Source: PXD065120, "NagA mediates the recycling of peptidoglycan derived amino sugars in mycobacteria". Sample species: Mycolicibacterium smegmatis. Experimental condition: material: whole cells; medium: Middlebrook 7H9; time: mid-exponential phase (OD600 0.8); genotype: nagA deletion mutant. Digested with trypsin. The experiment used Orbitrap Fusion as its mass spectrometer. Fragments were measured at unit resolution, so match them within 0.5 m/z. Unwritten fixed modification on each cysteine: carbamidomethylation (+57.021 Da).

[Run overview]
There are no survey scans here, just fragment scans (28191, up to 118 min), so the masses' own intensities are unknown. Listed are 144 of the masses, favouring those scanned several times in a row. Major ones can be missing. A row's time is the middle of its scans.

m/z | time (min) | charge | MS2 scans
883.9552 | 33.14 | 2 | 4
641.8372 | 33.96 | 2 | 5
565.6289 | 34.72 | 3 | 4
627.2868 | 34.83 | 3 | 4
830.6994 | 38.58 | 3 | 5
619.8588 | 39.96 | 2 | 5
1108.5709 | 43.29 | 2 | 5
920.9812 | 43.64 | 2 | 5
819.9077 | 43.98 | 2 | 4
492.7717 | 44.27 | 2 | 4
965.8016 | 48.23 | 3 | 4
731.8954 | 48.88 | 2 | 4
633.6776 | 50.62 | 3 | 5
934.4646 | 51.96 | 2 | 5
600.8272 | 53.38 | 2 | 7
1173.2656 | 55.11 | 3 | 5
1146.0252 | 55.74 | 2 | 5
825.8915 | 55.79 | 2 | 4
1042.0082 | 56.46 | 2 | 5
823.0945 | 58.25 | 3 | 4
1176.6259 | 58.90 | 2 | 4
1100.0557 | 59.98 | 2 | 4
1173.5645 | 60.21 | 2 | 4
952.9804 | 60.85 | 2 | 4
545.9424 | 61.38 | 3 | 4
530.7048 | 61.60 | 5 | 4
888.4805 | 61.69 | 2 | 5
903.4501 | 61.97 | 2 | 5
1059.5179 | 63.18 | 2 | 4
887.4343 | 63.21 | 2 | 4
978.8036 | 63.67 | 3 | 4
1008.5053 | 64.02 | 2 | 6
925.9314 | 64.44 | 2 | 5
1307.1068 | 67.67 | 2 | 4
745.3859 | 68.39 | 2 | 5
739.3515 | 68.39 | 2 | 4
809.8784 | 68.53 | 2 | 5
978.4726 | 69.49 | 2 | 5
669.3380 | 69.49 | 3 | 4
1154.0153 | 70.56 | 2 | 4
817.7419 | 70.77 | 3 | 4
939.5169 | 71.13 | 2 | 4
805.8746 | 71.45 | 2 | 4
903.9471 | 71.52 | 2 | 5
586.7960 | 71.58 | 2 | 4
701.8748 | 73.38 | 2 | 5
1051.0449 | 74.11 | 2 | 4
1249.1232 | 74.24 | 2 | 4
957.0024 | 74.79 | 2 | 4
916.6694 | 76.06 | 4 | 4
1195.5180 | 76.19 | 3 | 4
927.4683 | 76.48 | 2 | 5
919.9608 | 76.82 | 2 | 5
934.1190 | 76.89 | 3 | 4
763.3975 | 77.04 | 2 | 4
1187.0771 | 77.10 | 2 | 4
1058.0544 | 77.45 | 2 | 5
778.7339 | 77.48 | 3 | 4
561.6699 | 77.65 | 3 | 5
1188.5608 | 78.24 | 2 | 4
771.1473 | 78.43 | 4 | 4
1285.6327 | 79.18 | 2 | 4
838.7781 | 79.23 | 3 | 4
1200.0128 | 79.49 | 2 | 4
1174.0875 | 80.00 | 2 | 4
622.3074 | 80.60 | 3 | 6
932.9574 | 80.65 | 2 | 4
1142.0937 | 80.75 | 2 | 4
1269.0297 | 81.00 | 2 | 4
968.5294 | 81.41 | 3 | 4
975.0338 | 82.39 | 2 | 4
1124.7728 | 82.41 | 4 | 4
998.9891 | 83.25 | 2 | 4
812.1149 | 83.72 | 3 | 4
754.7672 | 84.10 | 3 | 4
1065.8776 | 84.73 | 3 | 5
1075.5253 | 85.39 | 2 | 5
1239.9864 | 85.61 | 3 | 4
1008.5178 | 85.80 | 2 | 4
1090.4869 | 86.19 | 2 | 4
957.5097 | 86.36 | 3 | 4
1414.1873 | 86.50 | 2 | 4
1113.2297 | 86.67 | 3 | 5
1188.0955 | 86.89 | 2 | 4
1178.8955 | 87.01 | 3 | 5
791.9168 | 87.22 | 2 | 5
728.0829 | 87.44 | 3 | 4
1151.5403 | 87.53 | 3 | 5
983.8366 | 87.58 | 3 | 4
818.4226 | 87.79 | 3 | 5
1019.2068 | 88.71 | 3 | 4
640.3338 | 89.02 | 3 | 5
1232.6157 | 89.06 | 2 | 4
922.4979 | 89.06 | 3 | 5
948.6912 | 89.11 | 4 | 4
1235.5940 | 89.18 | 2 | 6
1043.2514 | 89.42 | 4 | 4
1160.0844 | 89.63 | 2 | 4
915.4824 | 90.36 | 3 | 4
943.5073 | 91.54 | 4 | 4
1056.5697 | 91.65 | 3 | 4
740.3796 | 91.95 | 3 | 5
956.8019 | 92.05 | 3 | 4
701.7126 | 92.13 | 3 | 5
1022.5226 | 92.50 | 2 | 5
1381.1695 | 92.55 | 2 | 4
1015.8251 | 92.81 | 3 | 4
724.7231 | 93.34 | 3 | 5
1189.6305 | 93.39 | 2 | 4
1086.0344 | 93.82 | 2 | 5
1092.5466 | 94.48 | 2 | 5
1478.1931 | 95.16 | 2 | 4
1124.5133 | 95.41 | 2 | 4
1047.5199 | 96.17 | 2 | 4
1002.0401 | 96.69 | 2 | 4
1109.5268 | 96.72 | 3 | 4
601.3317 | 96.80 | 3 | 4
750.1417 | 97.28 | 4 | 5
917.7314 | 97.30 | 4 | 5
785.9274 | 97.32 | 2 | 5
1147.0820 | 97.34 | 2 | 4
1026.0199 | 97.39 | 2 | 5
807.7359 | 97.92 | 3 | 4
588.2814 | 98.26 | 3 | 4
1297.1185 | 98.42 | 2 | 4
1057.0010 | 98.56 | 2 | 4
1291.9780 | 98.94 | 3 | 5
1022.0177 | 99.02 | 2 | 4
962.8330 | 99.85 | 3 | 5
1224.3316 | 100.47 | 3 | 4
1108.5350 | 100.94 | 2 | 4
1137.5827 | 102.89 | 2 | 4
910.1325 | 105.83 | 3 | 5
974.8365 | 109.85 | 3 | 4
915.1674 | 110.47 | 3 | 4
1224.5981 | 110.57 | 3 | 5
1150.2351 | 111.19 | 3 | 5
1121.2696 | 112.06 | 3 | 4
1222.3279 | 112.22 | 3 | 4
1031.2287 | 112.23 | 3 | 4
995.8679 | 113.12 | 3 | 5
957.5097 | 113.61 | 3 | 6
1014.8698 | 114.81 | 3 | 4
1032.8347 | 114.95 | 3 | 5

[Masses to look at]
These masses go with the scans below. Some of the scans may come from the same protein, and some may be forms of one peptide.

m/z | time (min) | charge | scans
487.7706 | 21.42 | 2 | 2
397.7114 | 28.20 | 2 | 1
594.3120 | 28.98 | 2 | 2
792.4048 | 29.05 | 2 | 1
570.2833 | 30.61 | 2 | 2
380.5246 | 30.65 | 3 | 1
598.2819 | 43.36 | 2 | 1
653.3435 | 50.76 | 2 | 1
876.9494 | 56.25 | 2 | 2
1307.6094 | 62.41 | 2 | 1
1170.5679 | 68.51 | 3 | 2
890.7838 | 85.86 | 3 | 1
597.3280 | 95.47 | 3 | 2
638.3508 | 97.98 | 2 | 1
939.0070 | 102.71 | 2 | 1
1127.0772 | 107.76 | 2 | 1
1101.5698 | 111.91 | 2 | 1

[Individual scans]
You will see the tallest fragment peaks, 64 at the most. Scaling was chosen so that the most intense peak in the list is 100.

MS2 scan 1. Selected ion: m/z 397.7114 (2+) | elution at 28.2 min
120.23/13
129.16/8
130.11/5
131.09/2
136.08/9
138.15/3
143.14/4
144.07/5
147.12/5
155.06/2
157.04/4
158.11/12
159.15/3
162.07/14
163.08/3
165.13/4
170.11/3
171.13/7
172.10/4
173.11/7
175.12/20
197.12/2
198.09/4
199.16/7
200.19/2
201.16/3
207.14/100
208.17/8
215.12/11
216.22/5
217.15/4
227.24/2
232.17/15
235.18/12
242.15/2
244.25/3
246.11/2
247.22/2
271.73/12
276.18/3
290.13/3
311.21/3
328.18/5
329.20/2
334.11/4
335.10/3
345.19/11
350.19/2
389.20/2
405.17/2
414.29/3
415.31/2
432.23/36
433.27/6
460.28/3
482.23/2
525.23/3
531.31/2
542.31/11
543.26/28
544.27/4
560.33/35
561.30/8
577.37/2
Fragment assignments:
mz,ion
175.12,y1
232.17,y2
432.23,y4
560.33,y5
235.18,b2
158.11,y1-NH3
215.12,y2-NH3
328.18,y3-NH3
414.29,y4-H2O
542.31,y5-H2O
543.26,y5-NH3
271.73,y5-H2O++
207.14,a2
345.19,y3 or b3-H2O
120.23,Imm-F
544.27,y5-NH3 isotope
561.30,y5 isotope
Best candidate: SFQSLGR
Match probability: 0.99
Source protein: Putative aminotransferase MSMEG_6286/MSMEI_6121 (MSMEG_6286, A0R5R7)

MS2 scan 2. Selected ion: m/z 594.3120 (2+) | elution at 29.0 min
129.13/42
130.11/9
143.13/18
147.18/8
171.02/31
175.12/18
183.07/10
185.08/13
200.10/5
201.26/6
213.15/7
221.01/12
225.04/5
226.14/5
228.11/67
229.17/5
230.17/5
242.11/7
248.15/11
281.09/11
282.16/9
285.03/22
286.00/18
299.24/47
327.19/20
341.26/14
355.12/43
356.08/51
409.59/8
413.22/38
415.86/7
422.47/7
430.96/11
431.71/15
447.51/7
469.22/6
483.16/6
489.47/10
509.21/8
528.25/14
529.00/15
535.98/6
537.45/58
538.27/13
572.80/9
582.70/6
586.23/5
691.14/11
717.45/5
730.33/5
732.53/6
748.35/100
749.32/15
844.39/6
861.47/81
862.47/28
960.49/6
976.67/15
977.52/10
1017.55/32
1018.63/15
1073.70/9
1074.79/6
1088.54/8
Fragment assignments:
mz,ion
175.12,y1
413.22,y3
528.25,y4
748.35,y6
861.47,y7
431.71,y7++
960.49,y8
1017.55,y9
509.21,y9++
1088.54,y10
171.02,b2
228.11,b3
327.19,b4
730.33,y6-H2O
844.39,y7-NH3
143.13,a2
200.10,a3
299.24,a4
469.22,a6
749.32,y6 isotope
862.47,y7 isotope
1018.63,y9 isotope
Best candidate: VAGVLGYDHTR
Match probability: 0.99
Source protein: Glucosidase (MSMEG_0502, A0QPS6)

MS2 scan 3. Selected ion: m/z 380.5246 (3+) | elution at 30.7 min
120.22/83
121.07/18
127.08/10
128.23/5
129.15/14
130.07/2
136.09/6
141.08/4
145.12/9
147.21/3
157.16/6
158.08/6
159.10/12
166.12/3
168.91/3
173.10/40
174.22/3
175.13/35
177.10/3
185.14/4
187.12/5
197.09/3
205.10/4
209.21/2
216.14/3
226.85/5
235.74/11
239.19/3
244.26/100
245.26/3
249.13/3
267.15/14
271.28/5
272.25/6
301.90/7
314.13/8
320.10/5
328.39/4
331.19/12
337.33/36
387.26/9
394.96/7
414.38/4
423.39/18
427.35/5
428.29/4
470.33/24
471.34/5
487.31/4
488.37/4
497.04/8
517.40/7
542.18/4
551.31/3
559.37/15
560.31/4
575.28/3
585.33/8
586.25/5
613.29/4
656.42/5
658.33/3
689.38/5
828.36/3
Fragment assignments:
mz,ion
175.13,y1
331.19,y2
487.31,y4
244.26,y4++
337.33,y6++
423.39,y8++
470.33,y4-NH3
585.33,y5-NH3
267.15,a2
120.22,Imm-F
471.34,y4-NH3 isotope
Best candidate: FFGDADGVRR
Match probability: 0.99
Source protein: Putative aminotransferase MSMEG_6286/MSMEI_6121 (MSMEG_6286, A0R5R7)

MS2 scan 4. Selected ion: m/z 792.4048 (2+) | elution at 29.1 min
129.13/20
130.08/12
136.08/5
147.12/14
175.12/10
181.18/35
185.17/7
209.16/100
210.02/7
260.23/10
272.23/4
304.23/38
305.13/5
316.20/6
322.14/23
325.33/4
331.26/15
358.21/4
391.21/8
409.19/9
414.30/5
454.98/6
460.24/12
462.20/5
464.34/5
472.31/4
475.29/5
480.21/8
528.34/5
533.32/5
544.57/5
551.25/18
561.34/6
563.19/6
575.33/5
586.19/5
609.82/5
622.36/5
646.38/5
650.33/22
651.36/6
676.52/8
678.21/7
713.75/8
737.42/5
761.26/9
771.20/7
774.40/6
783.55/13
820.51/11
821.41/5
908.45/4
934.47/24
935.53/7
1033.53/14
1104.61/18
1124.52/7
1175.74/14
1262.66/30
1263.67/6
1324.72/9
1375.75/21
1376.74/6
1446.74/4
Fragment assignments:
mz,ion
147.12,y1
260.23,y2
331.26,y3
460.24,y4
575.33,y5
676.52,y6
820.51,y8
934.47,y9
1033.53,y10
1104.61,y11
1175.74,y12
1262.66,y13
1375.75,y14
1446.74,y15
209.16,b2
322.14,b3
409.19,b4
480.21,b5
551.25,b6
650.33,b7
821.41,b9
908.45,b10
1124.52,b12
1324.72,b14
129.13,y1-H2O
304.23,b3-H2O
391.21,b4-H2O
462.20,b5-H2O
533.32,b6-H2O
181.18,a2
622.36,a7
783.55,p-H2O++
651.36,b7 isotope
935.53,y9 isotope
1263.67,y13 isotope
1376.74,y14 isotope
Best candidate: HAISAAVNGSTDEALK
Match probability: 0.99
Source protein: Glucosidase (MSMEG_0502, A0QPS6)

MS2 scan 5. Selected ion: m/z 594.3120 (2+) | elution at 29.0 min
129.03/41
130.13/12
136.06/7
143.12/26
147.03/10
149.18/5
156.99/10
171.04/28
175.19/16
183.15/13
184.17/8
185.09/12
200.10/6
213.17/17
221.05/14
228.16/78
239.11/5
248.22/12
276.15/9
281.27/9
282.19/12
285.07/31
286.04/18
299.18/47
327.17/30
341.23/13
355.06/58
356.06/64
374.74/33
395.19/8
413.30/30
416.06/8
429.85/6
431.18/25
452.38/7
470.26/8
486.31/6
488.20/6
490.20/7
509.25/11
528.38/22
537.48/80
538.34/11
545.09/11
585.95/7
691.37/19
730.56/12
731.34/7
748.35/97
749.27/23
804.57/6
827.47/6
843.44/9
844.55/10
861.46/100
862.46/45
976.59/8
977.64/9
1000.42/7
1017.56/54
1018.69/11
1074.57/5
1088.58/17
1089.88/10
The same precursor as scan 2 and at about the same time. The peaks in common include scan 2's y1, y3, y4, y6, y7, y9, y9++ and y10.
Fragment assignments:
mz,ion
175.19,y1
276.15,y2
413.30,y3
528.38,y4
691.37,y5
748.35,y6
374.74,y6++
861.46,y7
431.18,y7++
1017.56,y9
509.25,y9++
1088.58,y10
545.09,y10++
171.04,b2
228.16,b3
327.17,b4
395.19,y3-H2O
843.44,y7-H2O
143.12,a2
200.10,a3
136.06,Imm-Y
749.27,y6 isotope
862.46,y7 isotope
1018.69,y9 isotope
Best candidate: VAGVLGYDHTR
Match probability: 0.99
Source protein: Glucosidase (MSMEG_0502, A0QPS6)

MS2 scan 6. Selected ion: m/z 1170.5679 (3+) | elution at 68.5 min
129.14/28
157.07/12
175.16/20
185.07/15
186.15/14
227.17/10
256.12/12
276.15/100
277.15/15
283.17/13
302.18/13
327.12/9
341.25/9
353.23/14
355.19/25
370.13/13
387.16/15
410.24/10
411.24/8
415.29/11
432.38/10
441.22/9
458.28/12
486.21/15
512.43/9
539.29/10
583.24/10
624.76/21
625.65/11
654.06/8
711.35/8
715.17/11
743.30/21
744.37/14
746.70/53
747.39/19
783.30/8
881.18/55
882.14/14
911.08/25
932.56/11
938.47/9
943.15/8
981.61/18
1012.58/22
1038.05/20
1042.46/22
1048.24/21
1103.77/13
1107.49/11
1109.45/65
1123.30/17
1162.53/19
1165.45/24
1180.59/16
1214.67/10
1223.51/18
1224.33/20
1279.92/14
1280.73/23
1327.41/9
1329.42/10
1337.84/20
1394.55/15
Fragment assignments:
mz,ion
175.16,y1
276.15,y2
743.30,y7
746.70,y14++
881.18,y17++
1223.51,y24++
1279.92,y25++
283.17,b3
370.13,b4
157.07,y1-H2O
353.23,b4-NH3
Best candidate: GKPSPEQLDLSNGLLSLPGDGADAYRDGHGTDTR
Match probability: 0.90
Source protein: Putative aminotransferase MSMEG_6286/MSMEI_6121 (MSMEG_6286, A0R5R7)

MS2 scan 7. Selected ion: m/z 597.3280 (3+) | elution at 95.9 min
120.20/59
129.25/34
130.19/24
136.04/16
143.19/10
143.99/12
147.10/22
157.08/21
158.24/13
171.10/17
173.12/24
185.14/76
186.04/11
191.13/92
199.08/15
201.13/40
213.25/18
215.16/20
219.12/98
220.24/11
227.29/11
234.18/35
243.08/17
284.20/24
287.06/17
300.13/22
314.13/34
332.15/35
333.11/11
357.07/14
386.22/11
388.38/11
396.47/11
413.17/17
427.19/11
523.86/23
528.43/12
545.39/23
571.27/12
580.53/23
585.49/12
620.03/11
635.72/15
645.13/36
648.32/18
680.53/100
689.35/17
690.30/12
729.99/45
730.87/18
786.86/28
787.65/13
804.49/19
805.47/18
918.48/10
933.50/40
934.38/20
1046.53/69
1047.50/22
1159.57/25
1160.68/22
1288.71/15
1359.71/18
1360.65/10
Fragment assignments:
mz,ion
147.10,y1
234.18,y2
689.35,y6
804.49,y7
933.50,y8
1046.53,y9
523.86,y9++
1159.57,y10
580.53,y10++
1288.71,y11
645.13,y11++
1359.71,y12
680.53,y12++
729.99,y13++
786.86,y14++
219.12,b2
332.15,b3
571.27,y10-H2O++
201.13,b2-H2O
314.13,b3-H2O
413.17,b4-H2O
191.13,a2
120.20,Imm-F
934.38,y8 isotope
1047.50,y9 isotope
1160.68,y10 isotope
1360.65,y12 isotope
Best candidate: FALVAEILEDRLGESK
Match probability: 0.99
Source protein: Putative aminotransferase MSMEG_6286/MSMEI_6121 (MSMEG_6286, A0R5R7)

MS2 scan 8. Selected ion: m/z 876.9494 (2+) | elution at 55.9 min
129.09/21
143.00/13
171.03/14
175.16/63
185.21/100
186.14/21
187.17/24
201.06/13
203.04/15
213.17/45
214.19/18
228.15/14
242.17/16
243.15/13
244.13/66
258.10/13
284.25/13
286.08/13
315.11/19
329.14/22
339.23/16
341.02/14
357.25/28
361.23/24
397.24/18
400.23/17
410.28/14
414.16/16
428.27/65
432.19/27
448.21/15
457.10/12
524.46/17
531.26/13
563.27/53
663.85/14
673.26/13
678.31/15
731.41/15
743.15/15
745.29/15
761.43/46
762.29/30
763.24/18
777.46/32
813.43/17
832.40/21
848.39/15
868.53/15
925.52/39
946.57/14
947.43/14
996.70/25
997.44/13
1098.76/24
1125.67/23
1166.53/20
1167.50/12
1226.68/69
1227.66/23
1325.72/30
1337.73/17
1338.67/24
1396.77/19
Fragment assignments:
mz,ion
868.53,y7
925.52,y8
996.70,y9
1125.67,y10
1226.68,y11
1325.72,y12
1396.77,y13
187.17,b2
244.13,b3
357.25,b4
428.27,b5
129.09,y1-H2O
339.23,b4-H2O
410.28,b5-H2O
400.23,a5
563.27,y4 or y10++
1227.66,y11 isotope
Best candidate: DAGIAVTEAGSAFPYRK
Match probability: 0.99
Source protein: Putative aminotransferase MSMEG_6286/MSMEI_6121 (MSMEG_6286, A0R5R7)

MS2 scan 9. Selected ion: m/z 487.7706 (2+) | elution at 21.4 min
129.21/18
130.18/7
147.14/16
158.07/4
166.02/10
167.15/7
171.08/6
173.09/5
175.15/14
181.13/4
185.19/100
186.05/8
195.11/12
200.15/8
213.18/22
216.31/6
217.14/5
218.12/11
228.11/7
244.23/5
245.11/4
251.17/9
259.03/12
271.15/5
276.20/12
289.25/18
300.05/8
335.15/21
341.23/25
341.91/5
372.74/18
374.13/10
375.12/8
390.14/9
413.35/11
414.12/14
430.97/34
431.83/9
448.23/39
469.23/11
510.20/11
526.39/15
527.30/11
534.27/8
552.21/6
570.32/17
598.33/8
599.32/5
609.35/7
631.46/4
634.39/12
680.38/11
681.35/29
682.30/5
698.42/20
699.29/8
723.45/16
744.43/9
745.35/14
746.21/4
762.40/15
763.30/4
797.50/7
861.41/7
Fragment assignments:
mz,ion
147.14,y1
218.12,y2
289.25,y3
390.14,y4
244.23,y5++
634.39,y6
762.40,y7
861.41,y8
430.97,y8++
213.18,b2
341.23,b3
129.21,y1-H2O
200.15,y2-H2O
271.15,y3-H2O
744.43,y7-H2O
745.35,y7-NH3
195.11,b2-H2O
185.19,a2
746.21,y7-NH3 isotope
763.30,y7 isotope
Best candidate: LVQM[+15.9949]PTAAK
Match probability: 0.99
Source protein: Putative aminotransferase MSMEG_6286/MSMEI_6121 (MSMEG_6286, A0R5R7)

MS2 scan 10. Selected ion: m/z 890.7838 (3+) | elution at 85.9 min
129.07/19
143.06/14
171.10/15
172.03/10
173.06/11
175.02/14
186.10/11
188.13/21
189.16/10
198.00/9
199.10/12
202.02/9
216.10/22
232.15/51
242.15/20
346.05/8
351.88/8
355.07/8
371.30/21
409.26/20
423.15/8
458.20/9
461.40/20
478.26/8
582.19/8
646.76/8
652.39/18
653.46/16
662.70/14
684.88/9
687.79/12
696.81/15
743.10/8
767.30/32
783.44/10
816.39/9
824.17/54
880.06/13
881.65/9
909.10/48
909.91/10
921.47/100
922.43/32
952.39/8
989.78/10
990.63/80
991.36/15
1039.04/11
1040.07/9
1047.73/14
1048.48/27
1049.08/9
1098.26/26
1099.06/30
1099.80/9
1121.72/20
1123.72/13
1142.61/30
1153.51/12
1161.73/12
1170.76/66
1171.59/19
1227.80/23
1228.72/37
Fragment assignments:
mz,ion
175.02,y1
409.26,y3
652.39,y6
767.30,y7
824.17,y8
921.47,y9
461.40,y9++
1121.72,y11
186.10,b2
952.39,b9
662.70,b13++
1048.48,b10-NH3
922.43,y9 isotope
Best candidate: GKPSPEQLDLSNGLLSLPGDGADAYR
Match probability: 0.90
Source protein: Putative aminotransferase MSMEG_6286/MSMEI_6121 (MSMEG_6286, A0R5R7)

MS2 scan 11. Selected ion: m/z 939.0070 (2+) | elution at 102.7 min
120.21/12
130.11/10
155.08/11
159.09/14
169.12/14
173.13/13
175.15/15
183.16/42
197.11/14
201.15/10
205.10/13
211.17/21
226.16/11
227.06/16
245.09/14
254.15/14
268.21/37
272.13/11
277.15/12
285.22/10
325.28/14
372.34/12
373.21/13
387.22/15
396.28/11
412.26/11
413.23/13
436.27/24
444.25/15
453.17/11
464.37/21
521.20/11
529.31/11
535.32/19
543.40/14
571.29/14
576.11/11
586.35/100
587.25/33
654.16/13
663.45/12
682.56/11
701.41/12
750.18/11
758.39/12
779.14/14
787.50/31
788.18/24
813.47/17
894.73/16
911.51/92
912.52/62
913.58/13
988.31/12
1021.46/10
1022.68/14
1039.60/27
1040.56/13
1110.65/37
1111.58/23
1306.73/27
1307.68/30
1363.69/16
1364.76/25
Fragment assignments:
mz,ion
175.15,y1
529.31,y4
586.35,y5
701.41,y6
911.51,y8
1039.60,y9
1110.65,y10
1306.73,y12
654.16,y12++
1363.69,y13
682.56,y13++
787.50,y15++
205.10,b2
571.29,b6
373.21,a4
543.40,a6
159.09,Imm-W
587.25,y5 isotope
912.52,y8 isotope
1040.56,y9 isotope
1111.58,y10 isotope
Best candidate: FGVPLGPVAQPLDGPWAR
Match probability: 0.99
Source protein: Hydrolase, carbon-nitrogen family protein (MSMEG_0924, A0QQY9)

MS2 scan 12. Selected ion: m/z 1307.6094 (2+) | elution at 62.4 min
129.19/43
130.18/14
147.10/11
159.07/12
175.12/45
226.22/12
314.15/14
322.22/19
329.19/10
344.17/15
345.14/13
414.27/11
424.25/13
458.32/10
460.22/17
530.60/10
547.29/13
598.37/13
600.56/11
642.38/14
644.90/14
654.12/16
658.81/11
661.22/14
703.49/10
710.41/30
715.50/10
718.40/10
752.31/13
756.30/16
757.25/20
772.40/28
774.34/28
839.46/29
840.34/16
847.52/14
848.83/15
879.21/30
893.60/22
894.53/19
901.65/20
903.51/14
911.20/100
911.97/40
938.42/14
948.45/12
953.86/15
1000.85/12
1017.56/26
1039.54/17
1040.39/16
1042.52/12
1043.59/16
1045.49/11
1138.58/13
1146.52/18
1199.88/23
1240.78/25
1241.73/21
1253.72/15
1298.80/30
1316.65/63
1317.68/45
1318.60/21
Fragment assignments:
mz,ion
175.12,y1
322.22,y2
710.41,y6
839.46,y7
938.42,y8
1039.54,y9
1138.58,y10
1253.72,y11
1199.88,y22++
460.22,b4
547.29,b5
661.22,b6
774.34,b7
1017.56,b10
756.30,b7-H2O
1298.80,p-H2O++
840.34,y7 isotope
Best candidate: TDKDSNLGADQSEDVTVETTSVFR
Match probability: 0.99
Source protein: Glycogen accumulation regulator GarA (garA, A0QYG2)

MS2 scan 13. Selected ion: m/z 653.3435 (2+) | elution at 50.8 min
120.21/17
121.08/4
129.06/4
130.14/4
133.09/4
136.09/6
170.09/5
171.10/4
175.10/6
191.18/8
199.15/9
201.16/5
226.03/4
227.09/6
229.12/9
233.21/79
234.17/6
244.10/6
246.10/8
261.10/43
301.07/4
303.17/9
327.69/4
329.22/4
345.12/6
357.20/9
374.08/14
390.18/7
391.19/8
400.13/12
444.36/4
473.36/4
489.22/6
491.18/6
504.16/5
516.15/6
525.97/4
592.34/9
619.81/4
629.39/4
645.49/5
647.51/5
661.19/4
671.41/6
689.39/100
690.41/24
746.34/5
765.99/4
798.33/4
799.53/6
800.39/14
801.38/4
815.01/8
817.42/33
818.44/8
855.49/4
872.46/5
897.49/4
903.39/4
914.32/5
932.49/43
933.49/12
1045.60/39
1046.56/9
Fragment assignments:
mz,ion
175.10,y1
303.17,y3
390.18,y4
491.18,y5
592.34,y6
689.39,y7
817.42,y8
932.49,y9
1045.60,y10
261.10,b2
374.08,b3
489.22,b4
671.41,y7-H2O
799.53,y8-H2O
800.39,y8-NH3
400.13,y8-H2O++
357.20,b3-NH3
798.33,b7-NH3
233.21,a2
690.41,y7 isotope
801.38,y8-NH3 isotope
818.44,y8 isotope
933.49,y9 isotope
1046.56,y10 isotope
Best candidate: FLLDQPTTSAGR
Match probability: 0.99
Source protein: Glycogen accumulation regulator GarA (garA, A0QYG2)

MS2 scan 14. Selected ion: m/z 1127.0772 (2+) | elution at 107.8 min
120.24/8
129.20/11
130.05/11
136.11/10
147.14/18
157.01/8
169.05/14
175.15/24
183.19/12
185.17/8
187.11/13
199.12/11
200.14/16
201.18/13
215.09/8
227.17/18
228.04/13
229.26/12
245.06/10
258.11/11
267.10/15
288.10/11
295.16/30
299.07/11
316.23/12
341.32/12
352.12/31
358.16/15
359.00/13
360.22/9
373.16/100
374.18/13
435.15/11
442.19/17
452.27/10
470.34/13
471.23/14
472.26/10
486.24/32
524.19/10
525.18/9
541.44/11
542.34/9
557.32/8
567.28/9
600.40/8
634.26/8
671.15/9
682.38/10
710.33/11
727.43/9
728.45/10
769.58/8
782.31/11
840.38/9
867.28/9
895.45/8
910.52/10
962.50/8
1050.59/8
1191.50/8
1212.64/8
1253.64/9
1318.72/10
Fragment assignments:
mz,ion
147.14,y1
373.16,y3
486.24,y4
1212.64,y11
295.16,b2
352.12,b3
671.15,b6
130.05,y1-NH3
258.11,y2-H2O
267.10,a2
471.23,a4
120.24,Imm-F
374.18,y3 isotope
Best candidate: M[+15.9949]FGFTAADALGQSLDLIIPEK
Match probability: 0.90
Source protein: Transcriptional regulator (MSMEG_0155, A0QNT3)

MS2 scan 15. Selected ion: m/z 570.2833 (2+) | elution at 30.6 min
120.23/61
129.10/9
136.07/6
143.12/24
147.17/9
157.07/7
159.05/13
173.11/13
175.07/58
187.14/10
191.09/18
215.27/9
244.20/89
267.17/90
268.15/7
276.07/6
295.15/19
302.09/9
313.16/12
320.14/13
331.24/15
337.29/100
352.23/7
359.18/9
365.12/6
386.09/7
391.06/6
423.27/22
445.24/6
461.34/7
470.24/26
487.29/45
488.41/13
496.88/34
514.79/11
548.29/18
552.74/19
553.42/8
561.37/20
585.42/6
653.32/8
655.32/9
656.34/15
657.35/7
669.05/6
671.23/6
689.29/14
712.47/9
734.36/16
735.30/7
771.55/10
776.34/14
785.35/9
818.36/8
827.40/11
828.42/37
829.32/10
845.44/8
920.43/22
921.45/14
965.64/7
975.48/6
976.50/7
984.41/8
The same neutral mass as scan 3, in a different charge state and at about the same time. Shared peaks include that scan's y1, y2, y4, y6++ and y8++.
Fragment assignments:
mz,ion
175.07,y1
331.24,y2
487.29,y4
337.29,y6++
845.44,y8
423.27,y8++
496.88,y9++
295.15,b2
352.23,b3
653.32,b6
965.64,b9
157.07,y1-H2O
313.16,y2-H2O
470.24,y4-NH3
585.42,y5-NH3
655.32,y6-H2O
656.34,y6-NH3
827.40,y8-H2O
828.42,y8-NH3
975.48,y9-NH3
267.17,a2
561.37,p-H2O++
488.41,y4 isotope
657.35,y6-NH3 isotope
829.32,y8-NH3 isotope
Best candidate: FFGDADGVRR
Match probability: 0.99
Source protein: Putative aminotransferase MSMEG_6286/MSMEI_6121 (MSMEG_6286, A0R5R7)

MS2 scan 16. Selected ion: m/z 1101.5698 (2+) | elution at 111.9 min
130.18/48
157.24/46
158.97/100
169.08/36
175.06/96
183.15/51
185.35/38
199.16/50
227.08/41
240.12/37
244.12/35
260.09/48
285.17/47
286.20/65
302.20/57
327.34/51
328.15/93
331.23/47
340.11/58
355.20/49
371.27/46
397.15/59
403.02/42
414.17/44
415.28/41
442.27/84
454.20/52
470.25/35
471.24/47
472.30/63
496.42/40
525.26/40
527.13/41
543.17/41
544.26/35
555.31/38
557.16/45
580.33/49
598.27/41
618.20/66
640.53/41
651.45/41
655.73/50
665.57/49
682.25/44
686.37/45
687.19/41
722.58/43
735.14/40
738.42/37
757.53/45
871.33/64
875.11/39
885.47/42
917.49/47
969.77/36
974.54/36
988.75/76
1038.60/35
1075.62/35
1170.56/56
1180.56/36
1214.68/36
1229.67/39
Fragment assignments:
mz,ion
472.30,b5
757.53,b8
917.49,b9 or y9
988.75,y10 or b10
1214.68,y12 or b12
Best candidate: DAIDGLATCALLAATEALLGDK
Match probability: 0.90
Source protein: Putative aminotransferase MSMEG_6286/MSMEI_6121 (MSMEG_6286, A0R5R7)

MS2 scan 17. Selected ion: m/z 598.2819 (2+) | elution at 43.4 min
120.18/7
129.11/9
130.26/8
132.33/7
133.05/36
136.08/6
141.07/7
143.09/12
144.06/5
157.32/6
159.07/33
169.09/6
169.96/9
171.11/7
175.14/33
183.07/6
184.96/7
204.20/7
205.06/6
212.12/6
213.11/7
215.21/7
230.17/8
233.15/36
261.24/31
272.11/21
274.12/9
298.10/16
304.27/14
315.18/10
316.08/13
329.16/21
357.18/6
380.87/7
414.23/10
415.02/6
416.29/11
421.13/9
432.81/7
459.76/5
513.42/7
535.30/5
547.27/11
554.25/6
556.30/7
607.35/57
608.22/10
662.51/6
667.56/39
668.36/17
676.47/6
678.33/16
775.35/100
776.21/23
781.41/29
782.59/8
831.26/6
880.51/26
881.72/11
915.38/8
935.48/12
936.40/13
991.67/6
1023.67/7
Fragment assignments:
mz,ion
175.14,y1
607.35,y5
304.27,y5++
678.33,y6
775.35,y7
935.48,y8
261.24,b2
421.13,b3
272.11,y2-H2O
233.15,a2
136.08,Imm-Y
608.22,y5 isotope
776.21,y7 isotope
Best candidate: FLCPAPGYDR
Match probability: 0.99
Source protein: Putative aminotransferase MSMEG_6286/MSMEI_6121 (MSMEG_6286, A0R5R7)

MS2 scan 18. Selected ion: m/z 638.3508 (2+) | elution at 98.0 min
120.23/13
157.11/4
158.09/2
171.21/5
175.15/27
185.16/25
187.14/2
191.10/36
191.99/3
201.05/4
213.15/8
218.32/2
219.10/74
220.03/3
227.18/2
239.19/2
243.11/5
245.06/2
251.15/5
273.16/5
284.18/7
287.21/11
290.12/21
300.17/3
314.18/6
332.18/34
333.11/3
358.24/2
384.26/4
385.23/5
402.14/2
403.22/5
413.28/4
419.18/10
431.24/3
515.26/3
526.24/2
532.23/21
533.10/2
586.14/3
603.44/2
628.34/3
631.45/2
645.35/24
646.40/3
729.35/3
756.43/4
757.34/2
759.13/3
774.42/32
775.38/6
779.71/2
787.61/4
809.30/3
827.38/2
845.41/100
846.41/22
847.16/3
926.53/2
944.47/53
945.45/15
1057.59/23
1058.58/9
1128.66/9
Against scan 7, the neutral mass is about 514.28 Da lighter. Recurring here: scan 7's b2 and b3. Shifted by that mass: scan 7's y6 to 175.15 (y1 here), y7 to 290.12 (y2 here), y8 to 419.18 (y3 here), y9 to 532.23 (y4 here), y10 to 645.35 (y5 here).
Fragment assignments:
mz,ion
175.15,y1
290.12,y2
419.18,y3
532.23,y4
645.35,y5
774.42,y6
845.41,y7
944.47,y8
1057.59,y9
1128.66,y10
219.10,b2
332.18,b3
431.24,b4
631.45,b6
157.11,y1-H2O
273.16,y2-NH3
402.14,y3-NH3
515.26,y4-NH3
628.34,y5-NH3
756.43,y6-H2O
827.38,y7-H2O
926.53,y8-H2O
201.05,b2-H2O
314.18,b3-H2O
413.28,b4-H2O
191.10,a2
403.22,a4
533.10,y4 isotope
646.40,y5 isotope
775.38,y6 isotope
846.41,y7 isotope
945.45,y8 isotope
1058.58,y9 isotope
Best candidate: FALVAEILEDR
Match probability: 0.99
Source protein: Putative aminotransferase MSMEG_6286/MSMEI_6121 (MSMEG_6286, A0R5R7)

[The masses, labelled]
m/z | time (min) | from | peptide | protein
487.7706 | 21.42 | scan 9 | LVQM[+15.9949]PTAAK | MSMEG_6286
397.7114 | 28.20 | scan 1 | SFQSLGR | MSMEG_6286
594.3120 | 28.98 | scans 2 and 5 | VAGVLGYDHTR | Glucosidase (A0QPS6)
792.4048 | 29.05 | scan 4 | HAISAAVNGSTDEALK | Glucosidase (A0QPS6)
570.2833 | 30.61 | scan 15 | FFGDADGVRR | MSMEG_6286
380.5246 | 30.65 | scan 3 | FFGDADGVRR | MSMEG_6286
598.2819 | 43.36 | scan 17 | FLCPAPGYDR | MSMEG_6286
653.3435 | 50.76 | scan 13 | FLLDQPTTSAGR | garA
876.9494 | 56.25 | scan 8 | DAGIAVTEAGSAFPYRK | MSMEG_6286
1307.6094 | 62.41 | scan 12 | TDKDSNLGADQSEDVTVETTSVFR | garA
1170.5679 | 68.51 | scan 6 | GKPSPEQLDLSNGLLSLPGDGADAYRDGHGTDTR | MSMEG_6286
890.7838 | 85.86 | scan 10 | GKPSPEQLDLSNGLLSLPGDGADAYR | MSMEG_6286
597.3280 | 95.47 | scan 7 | FALVAEILEDRLGESK | MSMEG_6286
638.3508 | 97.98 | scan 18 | FALVAEILEDR | MSMEG_6286
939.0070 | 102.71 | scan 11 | FGVPLGPVAQPLDGPWAR | Hydrolase, carbon-nitrogen family protein (A0QQY9)
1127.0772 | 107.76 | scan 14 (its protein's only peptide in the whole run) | M[+15.9949]FGFTAADALGQSLDLIIPEK | Transcriptional regulator (A0QNT3) (rests on one peptide)
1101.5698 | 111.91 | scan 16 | DAIDGLATCALLAATEALLGDK | MSMEG_6286

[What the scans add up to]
- Scans 1, 3, 6, 7, 8, 9, 10, 15, 16, 17 and 18: 10 peptides of Putative aminotransferase MSMEG_6286/MSMEI_6121 (MSMEG_6286, A0R5R7). These scans cover residues 2-8, 37-70, 134-143, 205-213, 302-311, 324-339, 370-386 and 407-428 of its 428 residues.
- Scans 2, 4 and 5: 2 peptides of Glucosidase (MSMEG_0502, A0QPS6). These scans cover residues 175-185 and 404-419 of its 458 residues.
- Scans 12 and 13: 2 peptides of Glycogen accumulation regulator GarA (garA, A0QYG2). These scans cover residues 2-25 and 69-80 of its 158 residues.